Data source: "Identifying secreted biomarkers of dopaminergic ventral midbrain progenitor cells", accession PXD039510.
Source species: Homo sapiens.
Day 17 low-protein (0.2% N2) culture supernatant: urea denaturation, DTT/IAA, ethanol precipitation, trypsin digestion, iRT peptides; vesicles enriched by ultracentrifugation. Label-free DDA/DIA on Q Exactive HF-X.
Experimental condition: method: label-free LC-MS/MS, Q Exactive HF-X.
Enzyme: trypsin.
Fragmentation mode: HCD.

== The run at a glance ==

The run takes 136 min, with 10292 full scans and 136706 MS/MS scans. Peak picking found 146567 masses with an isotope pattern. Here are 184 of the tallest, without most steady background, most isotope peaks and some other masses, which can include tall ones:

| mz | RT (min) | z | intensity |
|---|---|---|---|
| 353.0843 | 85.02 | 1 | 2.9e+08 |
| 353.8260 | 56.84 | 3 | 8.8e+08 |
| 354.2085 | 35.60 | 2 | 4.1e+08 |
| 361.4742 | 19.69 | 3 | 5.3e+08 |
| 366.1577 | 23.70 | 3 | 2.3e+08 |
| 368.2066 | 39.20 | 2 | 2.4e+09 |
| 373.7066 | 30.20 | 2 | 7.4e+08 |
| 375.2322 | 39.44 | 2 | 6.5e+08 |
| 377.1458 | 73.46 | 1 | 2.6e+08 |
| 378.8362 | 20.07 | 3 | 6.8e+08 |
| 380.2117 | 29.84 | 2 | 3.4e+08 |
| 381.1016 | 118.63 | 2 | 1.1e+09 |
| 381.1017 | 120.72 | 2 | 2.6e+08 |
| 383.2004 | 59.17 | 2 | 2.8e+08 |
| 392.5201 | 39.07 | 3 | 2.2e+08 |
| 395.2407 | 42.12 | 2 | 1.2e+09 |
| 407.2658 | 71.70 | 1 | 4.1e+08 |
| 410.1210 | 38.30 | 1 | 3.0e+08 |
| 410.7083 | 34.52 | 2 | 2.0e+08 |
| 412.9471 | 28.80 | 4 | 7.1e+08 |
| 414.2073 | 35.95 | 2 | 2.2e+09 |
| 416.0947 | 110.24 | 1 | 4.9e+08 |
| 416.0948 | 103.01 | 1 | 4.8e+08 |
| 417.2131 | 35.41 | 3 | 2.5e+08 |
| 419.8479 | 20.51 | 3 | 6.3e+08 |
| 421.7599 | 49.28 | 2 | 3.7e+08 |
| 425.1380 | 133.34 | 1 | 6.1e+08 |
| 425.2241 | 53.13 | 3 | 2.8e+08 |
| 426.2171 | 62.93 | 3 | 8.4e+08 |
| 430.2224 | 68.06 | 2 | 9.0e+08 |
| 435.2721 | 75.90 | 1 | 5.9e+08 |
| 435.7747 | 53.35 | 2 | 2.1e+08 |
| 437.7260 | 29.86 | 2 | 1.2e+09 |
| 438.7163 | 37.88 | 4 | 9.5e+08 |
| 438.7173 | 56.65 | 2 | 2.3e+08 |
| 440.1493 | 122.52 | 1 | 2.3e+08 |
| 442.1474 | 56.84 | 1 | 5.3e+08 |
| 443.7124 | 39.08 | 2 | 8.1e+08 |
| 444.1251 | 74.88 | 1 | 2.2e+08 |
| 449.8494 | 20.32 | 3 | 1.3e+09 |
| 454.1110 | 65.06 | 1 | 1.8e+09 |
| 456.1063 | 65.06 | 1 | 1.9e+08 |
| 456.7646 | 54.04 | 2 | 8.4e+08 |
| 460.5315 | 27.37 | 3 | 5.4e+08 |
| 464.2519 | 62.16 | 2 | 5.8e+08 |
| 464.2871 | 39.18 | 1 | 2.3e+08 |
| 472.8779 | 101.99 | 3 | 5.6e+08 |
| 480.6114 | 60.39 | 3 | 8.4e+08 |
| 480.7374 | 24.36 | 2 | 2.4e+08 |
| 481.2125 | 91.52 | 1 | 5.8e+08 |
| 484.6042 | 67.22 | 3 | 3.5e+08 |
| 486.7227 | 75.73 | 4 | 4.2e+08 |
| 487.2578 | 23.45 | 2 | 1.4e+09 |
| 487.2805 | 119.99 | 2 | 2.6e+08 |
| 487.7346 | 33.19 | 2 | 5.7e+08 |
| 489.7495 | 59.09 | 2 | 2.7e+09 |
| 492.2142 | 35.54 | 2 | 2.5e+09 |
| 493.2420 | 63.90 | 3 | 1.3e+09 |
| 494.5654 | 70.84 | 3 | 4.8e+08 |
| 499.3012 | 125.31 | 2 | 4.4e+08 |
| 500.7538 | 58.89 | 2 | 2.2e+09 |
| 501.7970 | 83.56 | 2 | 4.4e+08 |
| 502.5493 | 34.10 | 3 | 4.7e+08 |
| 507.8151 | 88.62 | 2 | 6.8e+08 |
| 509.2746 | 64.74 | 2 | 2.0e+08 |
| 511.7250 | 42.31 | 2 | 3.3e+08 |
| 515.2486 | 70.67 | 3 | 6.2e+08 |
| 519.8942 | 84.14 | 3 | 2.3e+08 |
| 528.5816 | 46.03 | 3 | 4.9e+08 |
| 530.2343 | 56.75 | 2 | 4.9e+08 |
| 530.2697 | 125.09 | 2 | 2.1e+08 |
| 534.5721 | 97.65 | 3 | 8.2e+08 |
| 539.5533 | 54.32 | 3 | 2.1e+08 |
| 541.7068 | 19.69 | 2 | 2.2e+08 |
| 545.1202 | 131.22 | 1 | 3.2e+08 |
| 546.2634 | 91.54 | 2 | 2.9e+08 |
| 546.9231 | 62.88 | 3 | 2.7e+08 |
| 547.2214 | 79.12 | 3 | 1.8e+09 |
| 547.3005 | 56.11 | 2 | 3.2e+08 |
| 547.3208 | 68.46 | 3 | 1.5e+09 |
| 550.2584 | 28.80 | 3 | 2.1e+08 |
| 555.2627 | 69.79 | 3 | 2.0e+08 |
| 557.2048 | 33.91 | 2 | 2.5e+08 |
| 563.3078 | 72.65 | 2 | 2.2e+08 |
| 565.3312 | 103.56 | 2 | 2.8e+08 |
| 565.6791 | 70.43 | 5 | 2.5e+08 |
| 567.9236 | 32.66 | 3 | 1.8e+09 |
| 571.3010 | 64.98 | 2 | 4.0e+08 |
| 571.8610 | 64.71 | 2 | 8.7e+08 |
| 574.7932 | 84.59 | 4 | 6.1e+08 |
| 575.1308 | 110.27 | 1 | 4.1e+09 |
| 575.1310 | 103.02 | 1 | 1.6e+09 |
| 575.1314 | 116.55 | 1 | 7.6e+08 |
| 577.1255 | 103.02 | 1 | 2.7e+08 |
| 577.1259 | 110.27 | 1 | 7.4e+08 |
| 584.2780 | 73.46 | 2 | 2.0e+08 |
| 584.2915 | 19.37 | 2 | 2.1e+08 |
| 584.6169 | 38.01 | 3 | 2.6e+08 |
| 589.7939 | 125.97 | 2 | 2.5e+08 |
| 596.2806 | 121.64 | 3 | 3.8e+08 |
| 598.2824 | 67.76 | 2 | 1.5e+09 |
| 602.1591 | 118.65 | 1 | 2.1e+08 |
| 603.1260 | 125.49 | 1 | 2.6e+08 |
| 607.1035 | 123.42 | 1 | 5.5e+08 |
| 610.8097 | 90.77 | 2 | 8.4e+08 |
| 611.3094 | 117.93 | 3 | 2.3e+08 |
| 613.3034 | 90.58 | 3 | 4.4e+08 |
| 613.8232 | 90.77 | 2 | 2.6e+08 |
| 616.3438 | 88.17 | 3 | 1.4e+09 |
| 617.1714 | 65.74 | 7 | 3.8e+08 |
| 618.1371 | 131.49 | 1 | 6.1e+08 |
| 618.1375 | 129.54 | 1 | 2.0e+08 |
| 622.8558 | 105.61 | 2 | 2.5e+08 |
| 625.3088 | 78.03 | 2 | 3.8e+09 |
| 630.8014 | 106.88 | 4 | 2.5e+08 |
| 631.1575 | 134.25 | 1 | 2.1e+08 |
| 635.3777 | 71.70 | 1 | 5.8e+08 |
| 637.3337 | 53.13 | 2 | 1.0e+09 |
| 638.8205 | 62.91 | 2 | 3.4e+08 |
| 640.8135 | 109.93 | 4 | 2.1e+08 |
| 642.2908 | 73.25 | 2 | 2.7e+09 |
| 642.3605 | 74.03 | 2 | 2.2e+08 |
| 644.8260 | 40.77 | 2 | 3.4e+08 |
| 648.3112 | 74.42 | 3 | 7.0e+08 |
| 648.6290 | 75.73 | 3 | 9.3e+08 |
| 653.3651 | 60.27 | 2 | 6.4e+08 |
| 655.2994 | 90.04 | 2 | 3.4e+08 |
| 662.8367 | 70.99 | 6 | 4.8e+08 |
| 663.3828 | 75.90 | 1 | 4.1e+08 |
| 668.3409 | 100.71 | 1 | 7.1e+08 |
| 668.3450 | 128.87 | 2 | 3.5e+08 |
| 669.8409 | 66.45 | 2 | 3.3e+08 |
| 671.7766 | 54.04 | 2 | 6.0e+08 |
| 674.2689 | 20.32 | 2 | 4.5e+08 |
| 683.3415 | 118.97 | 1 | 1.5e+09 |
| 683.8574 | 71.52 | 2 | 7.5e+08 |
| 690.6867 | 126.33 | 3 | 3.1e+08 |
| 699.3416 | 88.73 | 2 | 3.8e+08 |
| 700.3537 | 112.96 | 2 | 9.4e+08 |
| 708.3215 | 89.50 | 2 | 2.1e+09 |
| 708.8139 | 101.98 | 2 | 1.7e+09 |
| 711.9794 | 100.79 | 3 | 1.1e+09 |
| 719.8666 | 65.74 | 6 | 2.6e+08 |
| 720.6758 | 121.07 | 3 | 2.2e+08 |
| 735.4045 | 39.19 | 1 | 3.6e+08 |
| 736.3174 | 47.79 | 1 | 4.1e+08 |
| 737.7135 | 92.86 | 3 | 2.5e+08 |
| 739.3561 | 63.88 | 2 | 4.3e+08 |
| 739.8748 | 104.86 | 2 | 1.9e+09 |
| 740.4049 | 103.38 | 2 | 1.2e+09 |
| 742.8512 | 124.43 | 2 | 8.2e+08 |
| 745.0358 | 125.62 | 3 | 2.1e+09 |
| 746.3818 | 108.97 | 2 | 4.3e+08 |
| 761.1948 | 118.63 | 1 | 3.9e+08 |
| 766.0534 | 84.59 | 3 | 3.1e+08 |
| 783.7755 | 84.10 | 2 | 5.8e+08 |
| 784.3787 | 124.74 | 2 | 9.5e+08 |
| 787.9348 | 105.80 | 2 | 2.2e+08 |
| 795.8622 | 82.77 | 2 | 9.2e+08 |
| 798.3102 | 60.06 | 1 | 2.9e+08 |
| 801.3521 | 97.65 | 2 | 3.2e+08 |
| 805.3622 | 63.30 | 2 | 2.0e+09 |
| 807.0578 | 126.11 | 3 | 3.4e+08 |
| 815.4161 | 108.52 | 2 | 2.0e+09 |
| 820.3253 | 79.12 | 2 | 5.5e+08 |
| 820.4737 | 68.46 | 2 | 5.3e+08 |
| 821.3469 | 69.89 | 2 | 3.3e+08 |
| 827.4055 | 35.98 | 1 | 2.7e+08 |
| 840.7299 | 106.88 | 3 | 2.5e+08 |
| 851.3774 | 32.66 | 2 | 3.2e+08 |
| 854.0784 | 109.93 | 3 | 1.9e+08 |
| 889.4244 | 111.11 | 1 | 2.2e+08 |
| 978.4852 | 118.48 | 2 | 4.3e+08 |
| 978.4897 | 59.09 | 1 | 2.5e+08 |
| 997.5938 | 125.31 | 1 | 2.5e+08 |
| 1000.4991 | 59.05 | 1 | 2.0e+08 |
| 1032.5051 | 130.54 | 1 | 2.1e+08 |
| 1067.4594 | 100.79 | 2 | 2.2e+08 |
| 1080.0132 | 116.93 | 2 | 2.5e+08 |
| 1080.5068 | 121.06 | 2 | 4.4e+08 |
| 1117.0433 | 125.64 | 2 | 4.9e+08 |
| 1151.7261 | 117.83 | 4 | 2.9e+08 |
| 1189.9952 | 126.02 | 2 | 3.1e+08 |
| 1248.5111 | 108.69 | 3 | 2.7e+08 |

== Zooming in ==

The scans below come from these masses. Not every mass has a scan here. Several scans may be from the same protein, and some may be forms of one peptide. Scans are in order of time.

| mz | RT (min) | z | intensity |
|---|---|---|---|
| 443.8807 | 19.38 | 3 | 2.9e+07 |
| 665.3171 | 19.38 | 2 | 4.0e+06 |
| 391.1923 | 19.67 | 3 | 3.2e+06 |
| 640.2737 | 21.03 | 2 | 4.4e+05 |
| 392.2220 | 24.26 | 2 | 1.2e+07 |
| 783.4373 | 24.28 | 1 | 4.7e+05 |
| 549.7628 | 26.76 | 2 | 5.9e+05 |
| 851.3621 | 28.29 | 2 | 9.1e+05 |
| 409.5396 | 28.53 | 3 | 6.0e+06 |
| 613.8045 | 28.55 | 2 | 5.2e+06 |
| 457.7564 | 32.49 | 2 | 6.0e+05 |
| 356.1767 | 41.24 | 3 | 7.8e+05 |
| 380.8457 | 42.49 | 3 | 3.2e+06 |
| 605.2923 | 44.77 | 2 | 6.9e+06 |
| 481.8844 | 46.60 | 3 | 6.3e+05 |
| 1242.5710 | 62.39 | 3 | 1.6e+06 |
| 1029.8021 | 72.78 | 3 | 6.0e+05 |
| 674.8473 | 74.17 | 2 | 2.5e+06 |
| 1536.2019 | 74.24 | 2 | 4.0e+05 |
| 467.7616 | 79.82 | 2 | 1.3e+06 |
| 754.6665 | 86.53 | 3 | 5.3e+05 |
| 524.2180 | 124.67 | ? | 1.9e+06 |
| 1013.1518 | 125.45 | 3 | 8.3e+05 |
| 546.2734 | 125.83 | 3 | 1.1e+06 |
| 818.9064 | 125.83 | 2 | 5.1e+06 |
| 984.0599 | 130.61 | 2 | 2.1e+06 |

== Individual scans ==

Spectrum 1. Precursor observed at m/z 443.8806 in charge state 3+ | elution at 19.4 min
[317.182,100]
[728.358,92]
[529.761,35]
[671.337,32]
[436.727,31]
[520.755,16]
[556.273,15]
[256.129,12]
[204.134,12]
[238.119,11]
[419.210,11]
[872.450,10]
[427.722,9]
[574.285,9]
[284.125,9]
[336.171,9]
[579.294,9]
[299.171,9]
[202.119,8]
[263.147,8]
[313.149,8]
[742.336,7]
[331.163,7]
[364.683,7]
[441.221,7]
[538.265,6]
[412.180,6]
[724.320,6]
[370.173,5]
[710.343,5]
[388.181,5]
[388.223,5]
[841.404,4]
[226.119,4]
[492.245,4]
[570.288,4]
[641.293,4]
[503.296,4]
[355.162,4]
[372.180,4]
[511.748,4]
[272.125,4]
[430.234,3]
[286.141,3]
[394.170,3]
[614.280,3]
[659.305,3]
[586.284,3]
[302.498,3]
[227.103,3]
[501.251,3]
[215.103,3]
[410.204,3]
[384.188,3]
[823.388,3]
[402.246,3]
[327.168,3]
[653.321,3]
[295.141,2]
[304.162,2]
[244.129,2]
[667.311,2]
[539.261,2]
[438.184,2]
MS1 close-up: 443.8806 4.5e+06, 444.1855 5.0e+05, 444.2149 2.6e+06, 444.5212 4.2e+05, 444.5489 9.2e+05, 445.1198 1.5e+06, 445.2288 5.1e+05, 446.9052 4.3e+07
ID: no reliable match

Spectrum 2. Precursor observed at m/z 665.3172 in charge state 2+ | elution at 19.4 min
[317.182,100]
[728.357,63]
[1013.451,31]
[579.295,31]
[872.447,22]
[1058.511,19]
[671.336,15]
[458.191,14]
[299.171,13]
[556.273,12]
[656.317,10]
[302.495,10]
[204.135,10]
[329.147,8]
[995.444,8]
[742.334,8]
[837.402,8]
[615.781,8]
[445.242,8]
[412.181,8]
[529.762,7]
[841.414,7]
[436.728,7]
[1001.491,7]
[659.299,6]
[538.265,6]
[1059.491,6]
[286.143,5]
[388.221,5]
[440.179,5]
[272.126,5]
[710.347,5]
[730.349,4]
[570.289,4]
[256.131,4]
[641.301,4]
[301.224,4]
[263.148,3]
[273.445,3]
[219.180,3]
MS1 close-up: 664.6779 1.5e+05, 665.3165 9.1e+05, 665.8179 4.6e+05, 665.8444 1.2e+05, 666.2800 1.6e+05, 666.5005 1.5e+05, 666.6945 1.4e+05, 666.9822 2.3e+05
ID: no peptide assigned

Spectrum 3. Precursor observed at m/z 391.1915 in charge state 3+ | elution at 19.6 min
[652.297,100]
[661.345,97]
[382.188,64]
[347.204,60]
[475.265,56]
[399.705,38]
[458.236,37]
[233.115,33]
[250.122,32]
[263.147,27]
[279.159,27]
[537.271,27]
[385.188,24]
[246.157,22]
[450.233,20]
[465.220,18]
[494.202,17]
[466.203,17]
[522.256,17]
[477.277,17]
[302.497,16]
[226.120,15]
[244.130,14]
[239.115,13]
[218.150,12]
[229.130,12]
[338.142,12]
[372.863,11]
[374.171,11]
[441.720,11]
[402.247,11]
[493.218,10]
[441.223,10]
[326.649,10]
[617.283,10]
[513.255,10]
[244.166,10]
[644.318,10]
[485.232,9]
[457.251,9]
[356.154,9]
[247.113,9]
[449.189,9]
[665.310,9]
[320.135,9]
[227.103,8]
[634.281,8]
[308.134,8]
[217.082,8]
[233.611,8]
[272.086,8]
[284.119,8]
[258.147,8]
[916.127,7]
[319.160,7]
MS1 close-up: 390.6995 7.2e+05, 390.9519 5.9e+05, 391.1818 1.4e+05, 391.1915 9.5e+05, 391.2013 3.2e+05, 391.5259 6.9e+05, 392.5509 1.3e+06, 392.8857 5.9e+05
ID: QGSTHWQTAR
Estimated confidence: high, 99%
Peak identities: 229.130 y2-NH3 | 239.115 int. TH | 246.157 y2 | 247.113 b5-H2O²⁺ | 347.204 y3 | 356.154 b4-H2O | 374.171 b4 | 385.188 prec-H2O³⁺ | 399.705 y6²⁺ | 441.223 y7-H2O²⁺ | 441.720 y7-NH3²⁺ | 450.233 y7²⁺ | 457.251 y4-H2O | 458.236 y4-NH3 | 475.265 y4 | 485.232 y8-NH3²⁺ | 493.218 b5-H2O | 494.202 b5-NH3 | 513.255 y9-H2O²⁺ | 522.256 y9²⁺ | 644.318 y5-NH3 | 661.345 y5

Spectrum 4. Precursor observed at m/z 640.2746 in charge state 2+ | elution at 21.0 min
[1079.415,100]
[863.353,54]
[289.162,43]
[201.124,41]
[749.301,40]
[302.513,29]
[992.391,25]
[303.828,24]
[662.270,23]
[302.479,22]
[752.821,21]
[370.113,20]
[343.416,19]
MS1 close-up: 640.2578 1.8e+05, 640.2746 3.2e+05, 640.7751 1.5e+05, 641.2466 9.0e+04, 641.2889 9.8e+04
ID: SLSENSEEDNR
Estimated confidence: high, 99%
Peak identities: 201.124 b2 | 289.162 y2 | 662.270 y5 | 749.301 y6 | 863.353 y7 | 992.391 y8 | 1079.415 y9

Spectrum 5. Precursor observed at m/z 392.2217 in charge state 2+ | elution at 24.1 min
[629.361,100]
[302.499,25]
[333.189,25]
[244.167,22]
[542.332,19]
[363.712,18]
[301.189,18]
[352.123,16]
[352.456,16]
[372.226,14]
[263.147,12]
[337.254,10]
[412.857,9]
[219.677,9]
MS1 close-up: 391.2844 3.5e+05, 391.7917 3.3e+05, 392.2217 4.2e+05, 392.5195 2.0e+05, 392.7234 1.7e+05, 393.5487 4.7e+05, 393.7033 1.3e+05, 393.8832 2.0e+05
ID: GPSGLAGPK
Estimated confidence: high, 99%
Peak identities: 244.167 y2 | 301.189 y3 | 363.712 y8²⁺ | 372.226 y4 | 542.332 y6 | 629.361 y7

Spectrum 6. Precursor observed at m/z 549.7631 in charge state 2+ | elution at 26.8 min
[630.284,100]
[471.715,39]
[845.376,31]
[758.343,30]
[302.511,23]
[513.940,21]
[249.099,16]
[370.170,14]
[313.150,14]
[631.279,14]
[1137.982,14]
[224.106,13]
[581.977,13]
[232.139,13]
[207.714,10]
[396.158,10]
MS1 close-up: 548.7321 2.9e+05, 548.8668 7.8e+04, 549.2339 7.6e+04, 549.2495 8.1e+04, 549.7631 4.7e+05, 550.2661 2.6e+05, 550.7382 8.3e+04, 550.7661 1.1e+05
ID: VGPSGAPGEDGR
Estimated confidence: fairly high, 90%
Peak identities: 232.139 y2 | 313.150 int. PSGA | 471.715 y10²⁺ | 630.284 y6 | 758.343 y8 | 845.376 y9

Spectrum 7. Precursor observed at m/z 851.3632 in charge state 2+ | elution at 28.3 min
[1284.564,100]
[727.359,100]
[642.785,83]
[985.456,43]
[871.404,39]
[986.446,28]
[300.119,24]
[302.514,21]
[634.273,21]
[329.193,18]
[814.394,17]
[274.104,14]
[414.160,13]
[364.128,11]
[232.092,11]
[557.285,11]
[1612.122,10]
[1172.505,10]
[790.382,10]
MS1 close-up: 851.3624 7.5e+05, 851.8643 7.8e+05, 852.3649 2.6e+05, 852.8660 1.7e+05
ID: GESGSP[Oxidation]GENGSP[Oxidation]GPMGPR
Estimated confidence: very low, 35%
Next best: something unlisted (medium, 65%)
Peak identities: 232.092 int. SGS | 274.104 b3 | 300.119 int. P[Oxidation]GE | 329.193 y3 | 414.160 int. P[Oxidation]GEN | 557.285 y5 | 634.273 y13-NH3²⁺ | 642.785 y13²⁺ | 727.359 y7 | 814.394 y8 | 871.404 y9 | 985.456 y10 | 1284.564 y13

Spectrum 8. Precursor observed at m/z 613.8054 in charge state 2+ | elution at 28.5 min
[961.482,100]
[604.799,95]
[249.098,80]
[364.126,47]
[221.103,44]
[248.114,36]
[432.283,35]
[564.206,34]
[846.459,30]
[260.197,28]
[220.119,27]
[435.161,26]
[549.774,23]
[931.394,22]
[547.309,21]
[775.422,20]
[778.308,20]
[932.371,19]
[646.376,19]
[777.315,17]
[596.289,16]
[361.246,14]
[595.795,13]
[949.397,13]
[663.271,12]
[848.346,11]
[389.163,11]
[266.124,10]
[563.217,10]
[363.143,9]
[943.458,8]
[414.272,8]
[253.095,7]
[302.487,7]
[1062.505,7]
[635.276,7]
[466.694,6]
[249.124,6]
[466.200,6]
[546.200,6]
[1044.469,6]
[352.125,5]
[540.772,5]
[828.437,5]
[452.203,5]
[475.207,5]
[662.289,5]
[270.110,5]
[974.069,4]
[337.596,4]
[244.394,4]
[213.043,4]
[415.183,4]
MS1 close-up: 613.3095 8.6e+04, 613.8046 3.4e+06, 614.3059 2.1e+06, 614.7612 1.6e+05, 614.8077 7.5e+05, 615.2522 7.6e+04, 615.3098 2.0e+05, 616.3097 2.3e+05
ID: QHDAEVDATLK
Estimated confidence: high, 99%
Peak identities: 248.114 b2-H2O | 249.098 b2-NH3 | 253.095 int. HD | 260.197 y2 | 266.124 b2 | 361.246 y3 | 363.143 b3-H2O | 364.126 b3-NH3 | 389.163 b7-H2O²⁺ | 414.272 y4-H2O | 415.183 int. DAEV | 432.283 y4 | 435.161 b4-NH3 | 475.207 b9-H2O²⁺ | 540.772 y10-H2O²⁺ | 547.309 y5 | 549.774 y10²⁺ | 563.217 b5-H2O | 564.206 b5-NH3 | 604.799 prec-H2O²⁺ | 646.376 y6 | 662.289 b6-H2O | 663.271 b6-NH3 | 775.422 y7 | 777.315 b7-H2O | 778.308 b7-NH3 | 828.437 y8-H2O | 846.459 y8 | 848.346 b8-H2O | 949.397 b9-H2O | 961.482 y9

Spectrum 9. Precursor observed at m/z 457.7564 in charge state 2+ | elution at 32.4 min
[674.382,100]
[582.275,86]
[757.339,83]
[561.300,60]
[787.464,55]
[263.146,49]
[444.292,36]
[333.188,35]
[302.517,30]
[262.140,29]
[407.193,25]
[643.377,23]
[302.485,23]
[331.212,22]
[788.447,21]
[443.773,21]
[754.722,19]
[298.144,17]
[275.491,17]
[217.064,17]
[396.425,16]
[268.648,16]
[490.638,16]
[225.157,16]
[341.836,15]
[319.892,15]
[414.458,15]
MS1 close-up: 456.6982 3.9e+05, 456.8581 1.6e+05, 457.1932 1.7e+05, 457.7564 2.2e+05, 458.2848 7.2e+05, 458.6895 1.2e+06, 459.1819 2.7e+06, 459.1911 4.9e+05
ID: EAAAQIGVR
Estimated confidence: low, 55%
Next best: something unlisted (low, 45%)
Peak identities: 331.212 y3 | 444.292 y4 | 643.377 y6

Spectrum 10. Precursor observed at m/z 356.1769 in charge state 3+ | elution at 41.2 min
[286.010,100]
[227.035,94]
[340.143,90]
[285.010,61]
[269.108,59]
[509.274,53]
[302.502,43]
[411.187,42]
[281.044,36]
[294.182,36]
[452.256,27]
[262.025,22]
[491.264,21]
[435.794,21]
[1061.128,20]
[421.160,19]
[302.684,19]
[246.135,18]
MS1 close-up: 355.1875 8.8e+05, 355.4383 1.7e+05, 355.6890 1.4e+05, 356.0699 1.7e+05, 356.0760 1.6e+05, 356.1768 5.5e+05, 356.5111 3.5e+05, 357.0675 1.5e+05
ID: MHAAFGGTFK
Estimated confidence: high, 99%
Peak identities: 246.135 y5-H2O²⁺ | 269.108 b2 | 294.182 y2 | 340.143 b3 | 411.187 b4 | 452.256 y4 | 491.264 y5-H2O | 509.274 y5

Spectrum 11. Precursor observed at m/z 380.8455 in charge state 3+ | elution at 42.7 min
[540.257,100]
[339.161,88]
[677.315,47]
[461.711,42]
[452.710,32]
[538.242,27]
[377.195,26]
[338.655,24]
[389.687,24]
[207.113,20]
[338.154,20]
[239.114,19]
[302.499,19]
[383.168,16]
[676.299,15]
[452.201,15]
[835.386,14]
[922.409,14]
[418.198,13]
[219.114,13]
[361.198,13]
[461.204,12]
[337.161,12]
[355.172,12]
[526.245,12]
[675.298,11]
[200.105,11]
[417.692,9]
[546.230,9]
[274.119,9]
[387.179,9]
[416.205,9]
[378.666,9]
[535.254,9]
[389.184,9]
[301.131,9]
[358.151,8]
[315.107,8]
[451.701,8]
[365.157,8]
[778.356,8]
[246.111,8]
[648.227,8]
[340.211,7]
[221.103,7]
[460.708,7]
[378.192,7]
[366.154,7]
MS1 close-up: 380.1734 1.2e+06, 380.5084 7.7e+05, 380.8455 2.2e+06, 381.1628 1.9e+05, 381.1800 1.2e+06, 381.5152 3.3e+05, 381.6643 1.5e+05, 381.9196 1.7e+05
ID: unknown

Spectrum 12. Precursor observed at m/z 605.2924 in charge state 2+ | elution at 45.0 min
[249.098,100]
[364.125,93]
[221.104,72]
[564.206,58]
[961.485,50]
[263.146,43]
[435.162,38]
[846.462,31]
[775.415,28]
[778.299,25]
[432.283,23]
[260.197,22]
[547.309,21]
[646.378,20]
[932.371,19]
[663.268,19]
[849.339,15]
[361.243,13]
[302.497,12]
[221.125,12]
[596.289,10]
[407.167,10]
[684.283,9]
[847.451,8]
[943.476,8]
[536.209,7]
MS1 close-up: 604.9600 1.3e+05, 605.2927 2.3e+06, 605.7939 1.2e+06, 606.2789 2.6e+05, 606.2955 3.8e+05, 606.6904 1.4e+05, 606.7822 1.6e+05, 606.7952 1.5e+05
Compared with scan 8, this peptide measures about 17.03 Da lighter. Shared peaks include scan 8's y2, y3, y4, y5, y6, y7, y8 and y9. Shifted by that mass: that scan's b2 to 249.098.
ID: [Gln->pyro-Glu]-QHDAEVDATLK
Estimated confidence: high, 99%
Peak identities: 221.104 a2 | 249.098 b2 | 260.197 y2 | 361.243 y3 | 364.125 b3 | 407.167 a4 | 432.283 y4 | 435.162 b4 | 536.209 a5 | 547.309 y5 | 564.206 b5 | 596.289 prec-H2O²⁺ | 646.378 y6 | 663.268 b6 | 775.415 y7 | 778.299 b7 | 846.462 y8 | 849.339 b8 | 932.371 b9-H2O | 943.476 y9-H2O | 961.485 y9

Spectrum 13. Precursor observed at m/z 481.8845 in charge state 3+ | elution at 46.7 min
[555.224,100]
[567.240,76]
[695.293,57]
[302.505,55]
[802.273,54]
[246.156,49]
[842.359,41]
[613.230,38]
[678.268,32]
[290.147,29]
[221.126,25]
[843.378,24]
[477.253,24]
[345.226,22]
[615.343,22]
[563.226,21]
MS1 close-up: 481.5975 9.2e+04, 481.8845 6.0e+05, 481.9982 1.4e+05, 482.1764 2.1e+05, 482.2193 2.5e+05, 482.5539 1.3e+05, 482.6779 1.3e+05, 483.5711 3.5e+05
ID: LQDSGTFQC[Cysteinyl]VAR
Estimated confidence: low, 40%
Next best: something unlisted (low, 60%)
Peak identities: 246.156 y2 | 345.226 y3 | 567.240 y4 | 678.268 y5-NH3 | 695.293 y5 | 842.359 y6

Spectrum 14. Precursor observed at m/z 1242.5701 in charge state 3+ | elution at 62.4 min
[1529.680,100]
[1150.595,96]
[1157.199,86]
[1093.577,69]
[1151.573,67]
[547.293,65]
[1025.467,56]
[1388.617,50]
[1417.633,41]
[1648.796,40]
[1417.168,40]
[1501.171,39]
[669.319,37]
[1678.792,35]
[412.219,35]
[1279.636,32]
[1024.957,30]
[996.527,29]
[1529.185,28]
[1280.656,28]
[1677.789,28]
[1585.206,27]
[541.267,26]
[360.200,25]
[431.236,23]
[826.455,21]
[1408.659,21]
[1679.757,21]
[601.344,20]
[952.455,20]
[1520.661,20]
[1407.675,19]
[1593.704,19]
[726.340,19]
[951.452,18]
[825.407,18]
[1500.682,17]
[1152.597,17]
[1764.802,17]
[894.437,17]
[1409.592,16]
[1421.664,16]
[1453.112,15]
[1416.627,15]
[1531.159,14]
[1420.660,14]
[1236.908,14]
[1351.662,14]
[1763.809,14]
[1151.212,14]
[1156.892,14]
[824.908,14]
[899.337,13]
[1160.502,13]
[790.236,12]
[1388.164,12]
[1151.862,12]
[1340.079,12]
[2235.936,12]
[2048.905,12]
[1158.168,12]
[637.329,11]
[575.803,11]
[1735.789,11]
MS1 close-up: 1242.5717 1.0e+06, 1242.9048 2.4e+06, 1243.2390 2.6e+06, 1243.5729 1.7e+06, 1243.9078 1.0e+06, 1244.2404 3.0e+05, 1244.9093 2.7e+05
ID: AGEP[Oxidation]GLQGPAGP[Oxidation]P[Oxidation]GEKGEP[Oxidation]GDDGPSGAEGPP[Oxidation]GPQGLAGQR
Estimated confidence: very low, 35%
Next best: something unlisted (medium, 65%)
Peak identities: 360.200 y3 | 412.219 int. P[Oxidation]GLQ | 431.236 y4 | 541.267 b6 | 547.293 y11²⁺ | 575.803 y12²⁺ | 601.344 y6 | 669.319 b7 | 726.340 b8 | 824.908 y18²⁺ | 825.407 y18²⁺ 13C | 826.455 y8 | 894.437 b10 | 951.452 b11 | 952.455 b11 13C | 996.527 y10 | 1024.957 y22²⁺ | 1025.467 y22²⁺ 13C | 1093.577 y11 | 1150.595 y12 | 1160.502 b13-NH3 | 1236.908 prec-NH3³⁺ | 1279.636 y13 | 1407.675 y15 | 1416.627 y30²⁺ | 1500.682 y32²⁺ | 1501.171 y32²⁺ 13C | 1520.661 y33-NH3²⁺ | 1529.185 y33²⁺ | 1648.796 y18 | 1677.789 b18 | 1678.792 b18 13C | 1763.809 y19 | 1764.802 y19 13C | 2048.905 y22

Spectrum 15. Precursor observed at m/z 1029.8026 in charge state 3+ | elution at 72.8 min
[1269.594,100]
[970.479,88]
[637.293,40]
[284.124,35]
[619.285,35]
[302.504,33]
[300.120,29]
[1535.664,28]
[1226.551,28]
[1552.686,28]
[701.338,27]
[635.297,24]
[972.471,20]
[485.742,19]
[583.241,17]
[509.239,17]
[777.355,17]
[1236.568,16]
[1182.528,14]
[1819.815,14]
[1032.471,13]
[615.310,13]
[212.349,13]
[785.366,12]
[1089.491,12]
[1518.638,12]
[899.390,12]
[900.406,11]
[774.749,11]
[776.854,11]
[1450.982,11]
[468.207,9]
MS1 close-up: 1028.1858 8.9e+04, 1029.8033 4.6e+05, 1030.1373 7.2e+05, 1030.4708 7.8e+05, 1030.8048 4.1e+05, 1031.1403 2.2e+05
ID: GP[Oxidation]P[Oxidation]GPAGAP[Oxidation]GPQGFQGNPGEP[Oxidation]GEP[Oxidation]GVSGPMGPR
Estimated confidence: very low, 20%
Next best: GPP[Oxidation]GP[Oxidation]AGAP[Oxidation]GPQGFQGNPGEP[Oxidation]GEP[Oxidation]GVSGPMGPR (very low, 15%); something unlisted (medium, 65%)
Same sequence; the site is what is uncertain.
Peak identities, taking the likeliest candidate: 284.124 b3 | 300.120 int. GEP[Oxidation] | 485.742 y10²⁺ | 509.239 b6 | 619.285 b8-H2O | 635.297 y13²⁺ | 637.293 b8 | 701.338 y7 | 776.854 y16²⁺ | 777.355 y16²⁺ 13C | 970.479 y10 | 1032.471 b12 | 1089.491 b13 | 1236.568 b14 | 1269.594 y13 | 1518.638 b17-NH3 | 1535.664 b17 | 1552.686 y16

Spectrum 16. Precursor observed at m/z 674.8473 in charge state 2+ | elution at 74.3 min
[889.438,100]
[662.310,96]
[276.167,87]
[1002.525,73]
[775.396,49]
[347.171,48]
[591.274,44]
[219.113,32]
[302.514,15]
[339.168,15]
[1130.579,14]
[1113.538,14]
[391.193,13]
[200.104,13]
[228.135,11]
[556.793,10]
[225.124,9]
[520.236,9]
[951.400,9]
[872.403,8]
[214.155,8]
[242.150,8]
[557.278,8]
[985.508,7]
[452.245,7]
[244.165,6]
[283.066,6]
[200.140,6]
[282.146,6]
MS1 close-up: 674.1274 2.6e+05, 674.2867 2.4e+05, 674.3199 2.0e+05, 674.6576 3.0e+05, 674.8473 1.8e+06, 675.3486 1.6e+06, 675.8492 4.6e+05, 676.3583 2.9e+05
ID: FAQLNLAAEDTR
Estimated confidence: high, 99%
Peak identities: 200.104 int. AQ | 200.140 int. LN-CO | 214.155 int. QL-CO | 219.113 b2 | 228.135 int. LN | 242.150 int. QL | 276.167 y2 | 347.171 b3 | 391.193 y3 | 520.236 y4 | 556.793 y10-H2O²⁺ | 591.274 y5 | 662.310 y6 | 775.396 y7 | 872.403 y8-NH3 | 889.438 y8 | 1002.525 y9 | 1130.579 y10

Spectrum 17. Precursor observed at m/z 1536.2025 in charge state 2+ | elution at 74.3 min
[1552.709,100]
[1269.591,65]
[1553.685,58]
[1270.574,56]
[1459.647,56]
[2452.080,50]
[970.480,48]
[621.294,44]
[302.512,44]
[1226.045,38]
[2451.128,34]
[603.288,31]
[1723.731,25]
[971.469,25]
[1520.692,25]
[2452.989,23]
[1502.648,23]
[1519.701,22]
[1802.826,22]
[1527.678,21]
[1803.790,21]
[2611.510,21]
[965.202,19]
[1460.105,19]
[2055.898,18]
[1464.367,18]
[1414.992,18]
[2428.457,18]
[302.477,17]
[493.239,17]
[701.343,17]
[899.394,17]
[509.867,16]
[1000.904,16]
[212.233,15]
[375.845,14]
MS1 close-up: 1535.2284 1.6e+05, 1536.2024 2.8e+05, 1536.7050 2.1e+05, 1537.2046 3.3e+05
ID: GPP[Oxidation]GPAGAP[Oxidation]GPQGFQGNPGEP[Oxidation]GEP[Oxidation]GVSGPMGPR
Estimated confidence: very low, 35%
Next best: something unlisted (medium, 65%)
Peak identities: 493.239 b6 | 603.288 b8-H2O | 621.294 b8 | 701.343 y7 | 970.480 y10 | 1226.045 y25²⁺ | 1269.591 y13 | 1502.648 b17-NH3 | 1519.701 b17 | 1520.692 b17 13C | 1527.678 prec-NH3²⁺ | 1552.709 y16 | 1802.826 b20 | 2055.898 y21 | 2451.128 y25

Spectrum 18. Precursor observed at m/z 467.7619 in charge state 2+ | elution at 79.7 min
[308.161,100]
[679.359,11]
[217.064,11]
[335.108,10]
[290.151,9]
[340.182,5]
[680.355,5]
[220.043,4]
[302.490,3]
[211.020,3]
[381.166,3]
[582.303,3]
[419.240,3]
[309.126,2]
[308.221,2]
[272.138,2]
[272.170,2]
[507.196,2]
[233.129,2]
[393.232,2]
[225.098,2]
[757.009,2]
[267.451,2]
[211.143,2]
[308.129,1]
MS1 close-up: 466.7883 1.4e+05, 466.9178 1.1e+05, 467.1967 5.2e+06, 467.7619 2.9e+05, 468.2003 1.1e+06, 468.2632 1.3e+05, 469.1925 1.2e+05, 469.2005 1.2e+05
ID: AALPYFPR
Estimated confidence: fairly high, 90%
Peak identities: 272.170 y2 | 340.182 y5²⁺ | 419.240 y3 | 582.303 y4 | 679.359 y5

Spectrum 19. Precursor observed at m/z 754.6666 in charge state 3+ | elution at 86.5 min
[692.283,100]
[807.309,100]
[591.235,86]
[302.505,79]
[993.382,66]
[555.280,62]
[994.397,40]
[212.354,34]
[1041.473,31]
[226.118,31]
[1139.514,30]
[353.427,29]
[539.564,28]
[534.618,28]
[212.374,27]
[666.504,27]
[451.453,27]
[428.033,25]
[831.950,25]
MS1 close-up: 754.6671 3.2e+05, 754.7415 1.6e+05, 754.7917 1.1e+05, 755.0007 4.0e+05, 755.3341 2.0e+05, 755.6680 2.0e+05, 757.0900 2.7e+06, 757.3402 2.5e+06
ID: LDPQTLDTEQQWDTPC[Cysteinyl]PR
Estimated confidence: very low, 35%
Next best: something unlisted (medium, 65%)
Peak identities: 226.118 int. PQ | 555.280 b5 | 591.235 y4 | 692.283 y5 | 807.309 y6 | 993.382 y7

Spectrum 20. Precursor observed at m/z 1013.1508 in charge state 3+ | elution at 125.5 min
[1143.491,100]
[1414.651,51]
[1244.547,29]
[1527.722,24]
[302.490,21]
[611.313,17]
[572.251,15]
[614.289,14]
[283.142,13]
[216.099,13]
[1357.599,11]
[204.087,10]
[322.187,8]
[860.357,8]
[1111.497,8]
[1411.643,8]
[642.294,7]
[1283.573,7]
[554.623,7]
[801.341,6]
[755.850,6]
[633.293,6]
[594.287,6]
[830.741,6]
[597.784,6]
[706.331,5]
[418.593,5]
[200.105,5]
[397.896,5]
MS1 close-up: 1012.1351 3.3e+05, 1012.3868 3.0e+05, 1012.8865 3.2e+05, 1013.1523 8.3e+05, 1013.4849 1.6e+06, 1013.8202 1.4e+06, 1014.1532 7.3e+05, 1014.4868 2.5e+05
ID: TNPANIEGNAETAQVLGLTPWMDYEFR
Estimated confidence: high, 99%
Peak identities: 200.105 int. AQ | 216.099 b2 | 283.142 int. NPA | 322.187 y2 | 572.251 y8²⁺ | 594.287 b6-NH3 | 611.313 b6 | 614.289 y4 | 755.850 y12-NH3²⁺ | 860.357 y6 | 1111.497 b11 | 1143.491 y8 | 1244.547 y9 | 1283.573 b13 | 1357.599 y10 | 1411.643 b14 | 1414.651 y11 | 1527.722 y12

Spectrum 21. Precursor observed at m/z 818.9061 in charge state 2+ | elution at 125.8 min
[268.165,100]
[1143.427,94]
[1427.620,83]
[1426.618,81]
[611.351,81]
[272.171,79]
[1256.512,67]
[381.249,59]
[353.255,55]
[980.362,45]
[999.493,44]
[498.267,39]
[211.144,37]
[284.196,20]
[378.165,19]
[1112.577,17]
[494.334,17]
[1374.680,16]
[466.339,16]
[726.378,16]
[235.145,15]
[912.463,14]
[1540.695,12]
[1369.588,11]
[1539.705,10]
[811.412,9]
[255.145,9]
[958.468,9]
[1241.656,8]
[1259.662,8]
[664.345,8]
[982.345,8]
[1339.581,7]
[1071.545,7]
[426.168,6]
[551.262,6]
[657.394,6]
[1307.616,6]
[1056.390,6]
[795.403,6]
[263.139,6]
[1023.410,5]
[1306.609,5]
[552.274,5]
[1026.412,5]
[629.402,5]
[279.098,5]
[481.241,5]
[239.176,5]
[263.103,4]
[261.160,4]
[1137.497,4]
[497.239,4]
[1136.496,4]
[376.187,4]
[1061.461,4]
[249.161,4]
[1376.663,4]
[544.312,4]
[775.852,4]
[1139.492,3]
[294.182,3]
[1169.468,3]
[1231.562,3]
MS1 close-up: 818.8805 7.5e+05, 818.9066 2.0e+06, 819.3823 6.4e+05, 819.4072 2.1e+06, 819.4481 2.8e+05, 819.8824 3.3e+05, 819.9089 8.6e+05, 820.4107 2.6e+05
ID: VYDFLSTFITSGMR
Estimated confidence: fairly high, 90%
Peak identities: 235.145 a2 | 263.139 b2 | 378.165 b3 | 551.262 y5 | 664.345 y6 | 811.412 y7 | 912.463 y8 | 999.493 y9 | 1112.577 y10 | 1374.680 y12

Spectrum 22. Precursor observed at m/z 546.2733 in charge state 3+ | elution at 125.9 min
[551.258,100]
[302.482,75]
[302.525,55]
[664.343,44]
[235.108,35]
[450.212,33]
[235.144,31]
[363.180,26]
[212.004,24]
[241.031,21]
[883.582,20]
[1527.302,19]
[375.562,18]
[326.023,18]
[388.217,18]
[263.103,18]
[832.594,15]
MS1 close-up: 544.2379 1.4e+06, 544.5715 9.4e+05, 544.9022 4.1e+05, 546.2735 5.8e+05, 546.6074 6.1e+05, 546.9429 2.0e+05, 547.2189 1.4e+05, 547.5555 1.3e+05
ID: VYDFLSTFITSGMR
Estimated confidence: fairly high, 90%
Peak identities: 235.108 int. DF-CO | 235.144 a2 | 263.103 int. DF | 363.180 y3 | 450.212 y4 | 551.258 y5 | 664.343 y6

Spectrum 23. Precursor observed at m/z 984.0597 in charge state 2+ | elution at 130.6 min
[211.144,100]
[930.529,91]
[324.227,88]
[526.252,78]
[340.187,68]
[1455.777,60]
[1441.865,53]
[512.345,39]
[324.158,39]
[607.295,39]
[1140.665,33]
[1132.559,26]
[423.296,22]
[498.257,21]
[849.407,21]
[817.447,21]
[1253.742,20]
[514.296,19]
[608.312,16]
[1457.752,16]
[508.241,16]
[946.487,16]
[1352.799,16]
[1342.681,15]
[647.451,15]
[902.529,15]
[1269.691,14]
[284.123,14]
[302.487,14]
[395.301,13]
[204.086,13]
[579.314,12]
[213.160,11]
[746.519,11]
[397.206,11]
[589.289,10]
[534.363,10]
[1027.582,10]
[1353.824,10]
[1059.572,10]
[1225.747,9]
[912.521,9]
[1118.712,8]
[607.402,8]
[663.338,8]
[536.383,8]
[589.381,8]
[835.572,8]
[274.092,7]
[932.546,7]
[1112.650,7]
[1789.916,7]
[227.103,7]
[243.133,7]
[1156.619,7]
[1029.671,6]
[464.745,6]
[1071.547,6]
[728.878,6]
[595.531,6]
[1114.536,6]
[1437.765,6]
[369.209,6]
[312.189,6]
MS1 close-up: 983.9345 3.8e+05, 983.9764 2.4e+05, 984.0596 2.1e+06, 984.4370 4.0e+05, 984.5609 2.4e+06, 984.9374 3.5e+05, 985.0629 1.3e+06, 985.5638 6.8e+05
ID: GEPLEPPEPSVPLLPLLVA
Estimated confidence: fairly high, 90%
Peak identities: 284.123 b3 | 324.158 int. EPP | 324.227 int. PLL | 340.187 int. EPL | 397.206 b4 | 423.296 int. VPLL | 498.257 a5 | 508.241 b5-H2O | 512.345 y5 | 526.252 b5 | 534.363 int. PLLPL | 647.451 int. PLLPLL | 663.338 int. PLEPPE | 835.572 y8 | 849.407 b8 | 1114.536 b11-H2O | 1118.712 y11 | 1132.559 b11 | 1342.681 b13 | 1437.765 b14-H2O | 1441.865 y14 | 1455.777 b14

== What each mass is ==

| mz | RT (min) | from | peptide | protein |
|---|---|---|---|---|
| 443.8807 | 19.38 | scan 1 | no label | - |
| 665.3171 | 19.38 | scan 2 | no label | - |
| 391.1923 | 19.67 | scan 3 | QGSTHWQTAR | CNTN2 |
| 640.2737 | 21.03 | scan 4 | SLSENSEEDNR | PTPRZ1 |
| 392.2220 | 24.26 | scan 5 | GPSGLAGPK | COL2A1 |
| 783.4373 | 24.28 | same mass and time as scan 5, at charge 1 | GPSGLAGPK | COL2A1 |
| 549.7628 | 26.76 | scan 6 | VGPSGAPGEDGR | COL2A1 |
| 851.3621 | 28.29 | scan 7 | GESGSP[Oxidation]GENGSP[Oxidation]GPMGPR (only a guess) | COL2A1, if the peptide is right |
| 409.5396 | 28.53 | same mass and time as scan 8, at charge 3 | QHDAEVDATLK | COL2A1 |
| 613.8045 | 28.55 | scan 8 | QHDAEVDATLK | COL2A1 |
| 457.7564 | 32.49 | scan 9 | EAAAQIGVR (uncertain) | NOTCH3, if the peptide is right |
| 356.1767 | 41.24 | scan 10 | MHAAFGGTFK | PLTP |
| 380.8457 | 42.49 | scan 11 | no label | - |
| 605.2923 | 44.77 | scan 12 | [Gln->pyro-Glu]-QHDAEVDATLK | COL2A1 |
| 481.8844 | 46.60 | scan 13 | LQDSGTFQC[Cysteinyl]VAR (only a guess) | PTK7, if the peptide is right |
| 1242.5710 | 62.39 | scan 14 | AGEP[Oxidation]GLQGPAGP[Oxidation]P[Oxidation]GEKGEP[Oxidation]GDDGPSGAEGPP[Oxidation]GPQGLAGQR (only a guess) | COL2A1, if the peptide is right |
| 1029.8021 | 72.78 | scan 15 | GP[Oxidation]P[Oxidation]GPAGAP[Oxidation]GPQGFQGNPGEP[Oxidation]GEP[Oxidation]GVSGPMGPR (only a guess) | COL2A1, if the peptide is right |
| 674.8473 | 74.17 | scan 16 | FAQLNLAAEDTR | CNTN2 |
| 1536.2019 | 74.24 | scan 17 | GPP[Oxidation]GPAGAP[Oxidation]GPQGFQGNPGEP[Oxidation]GEP[Oxidation]GVSGPMGPR (only a guess) | COL2A1, if the peptide is right |
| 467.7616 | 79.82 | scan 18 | AALPYFPR | OLFML3 |
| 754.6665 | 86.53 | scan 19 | LDPQTLDTEQQWDTPC[Cysteinyl]PR (only a guess) | OLFML3, if the peptide is right |
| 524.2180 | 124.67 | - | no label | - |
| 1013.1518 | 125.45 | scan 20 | TNPANIEGNAETAQVLGLTPWMDYEFR | CNTN2 |
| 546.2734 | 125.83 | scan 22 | VYDFLSTFITSGMR | PLTP |
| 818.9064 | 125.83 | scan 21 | VYDFLSTFITSGMR | PLTP |
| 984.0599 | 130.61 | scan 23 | GEPLEPPEPSVPLLPLLVA | NOTCH3 |

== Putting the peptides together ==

- Scans 3, 16 and 20: 3 peptides of Contactin-2 (CNTN2, Q02246). These scans cover residues 224-235, 658-684 and 753-762 of its 1040 residues.
- Scans 5, 6, 8 and 12: 3 peptides of Collagen alpha-1(II) chain (COL2A1, P02458). These scans cover residues 534-542, 575-586 and 1250-1260 of its 1487 residues. Scans 7, 14, 15 and 17 may belong here too.
- Scans 10, 21 and 22: 2 peptides of Phospholipid transfer protein (PLTP, P55058). These scans cover residues 153-162 and 164-177 of its 493 residues.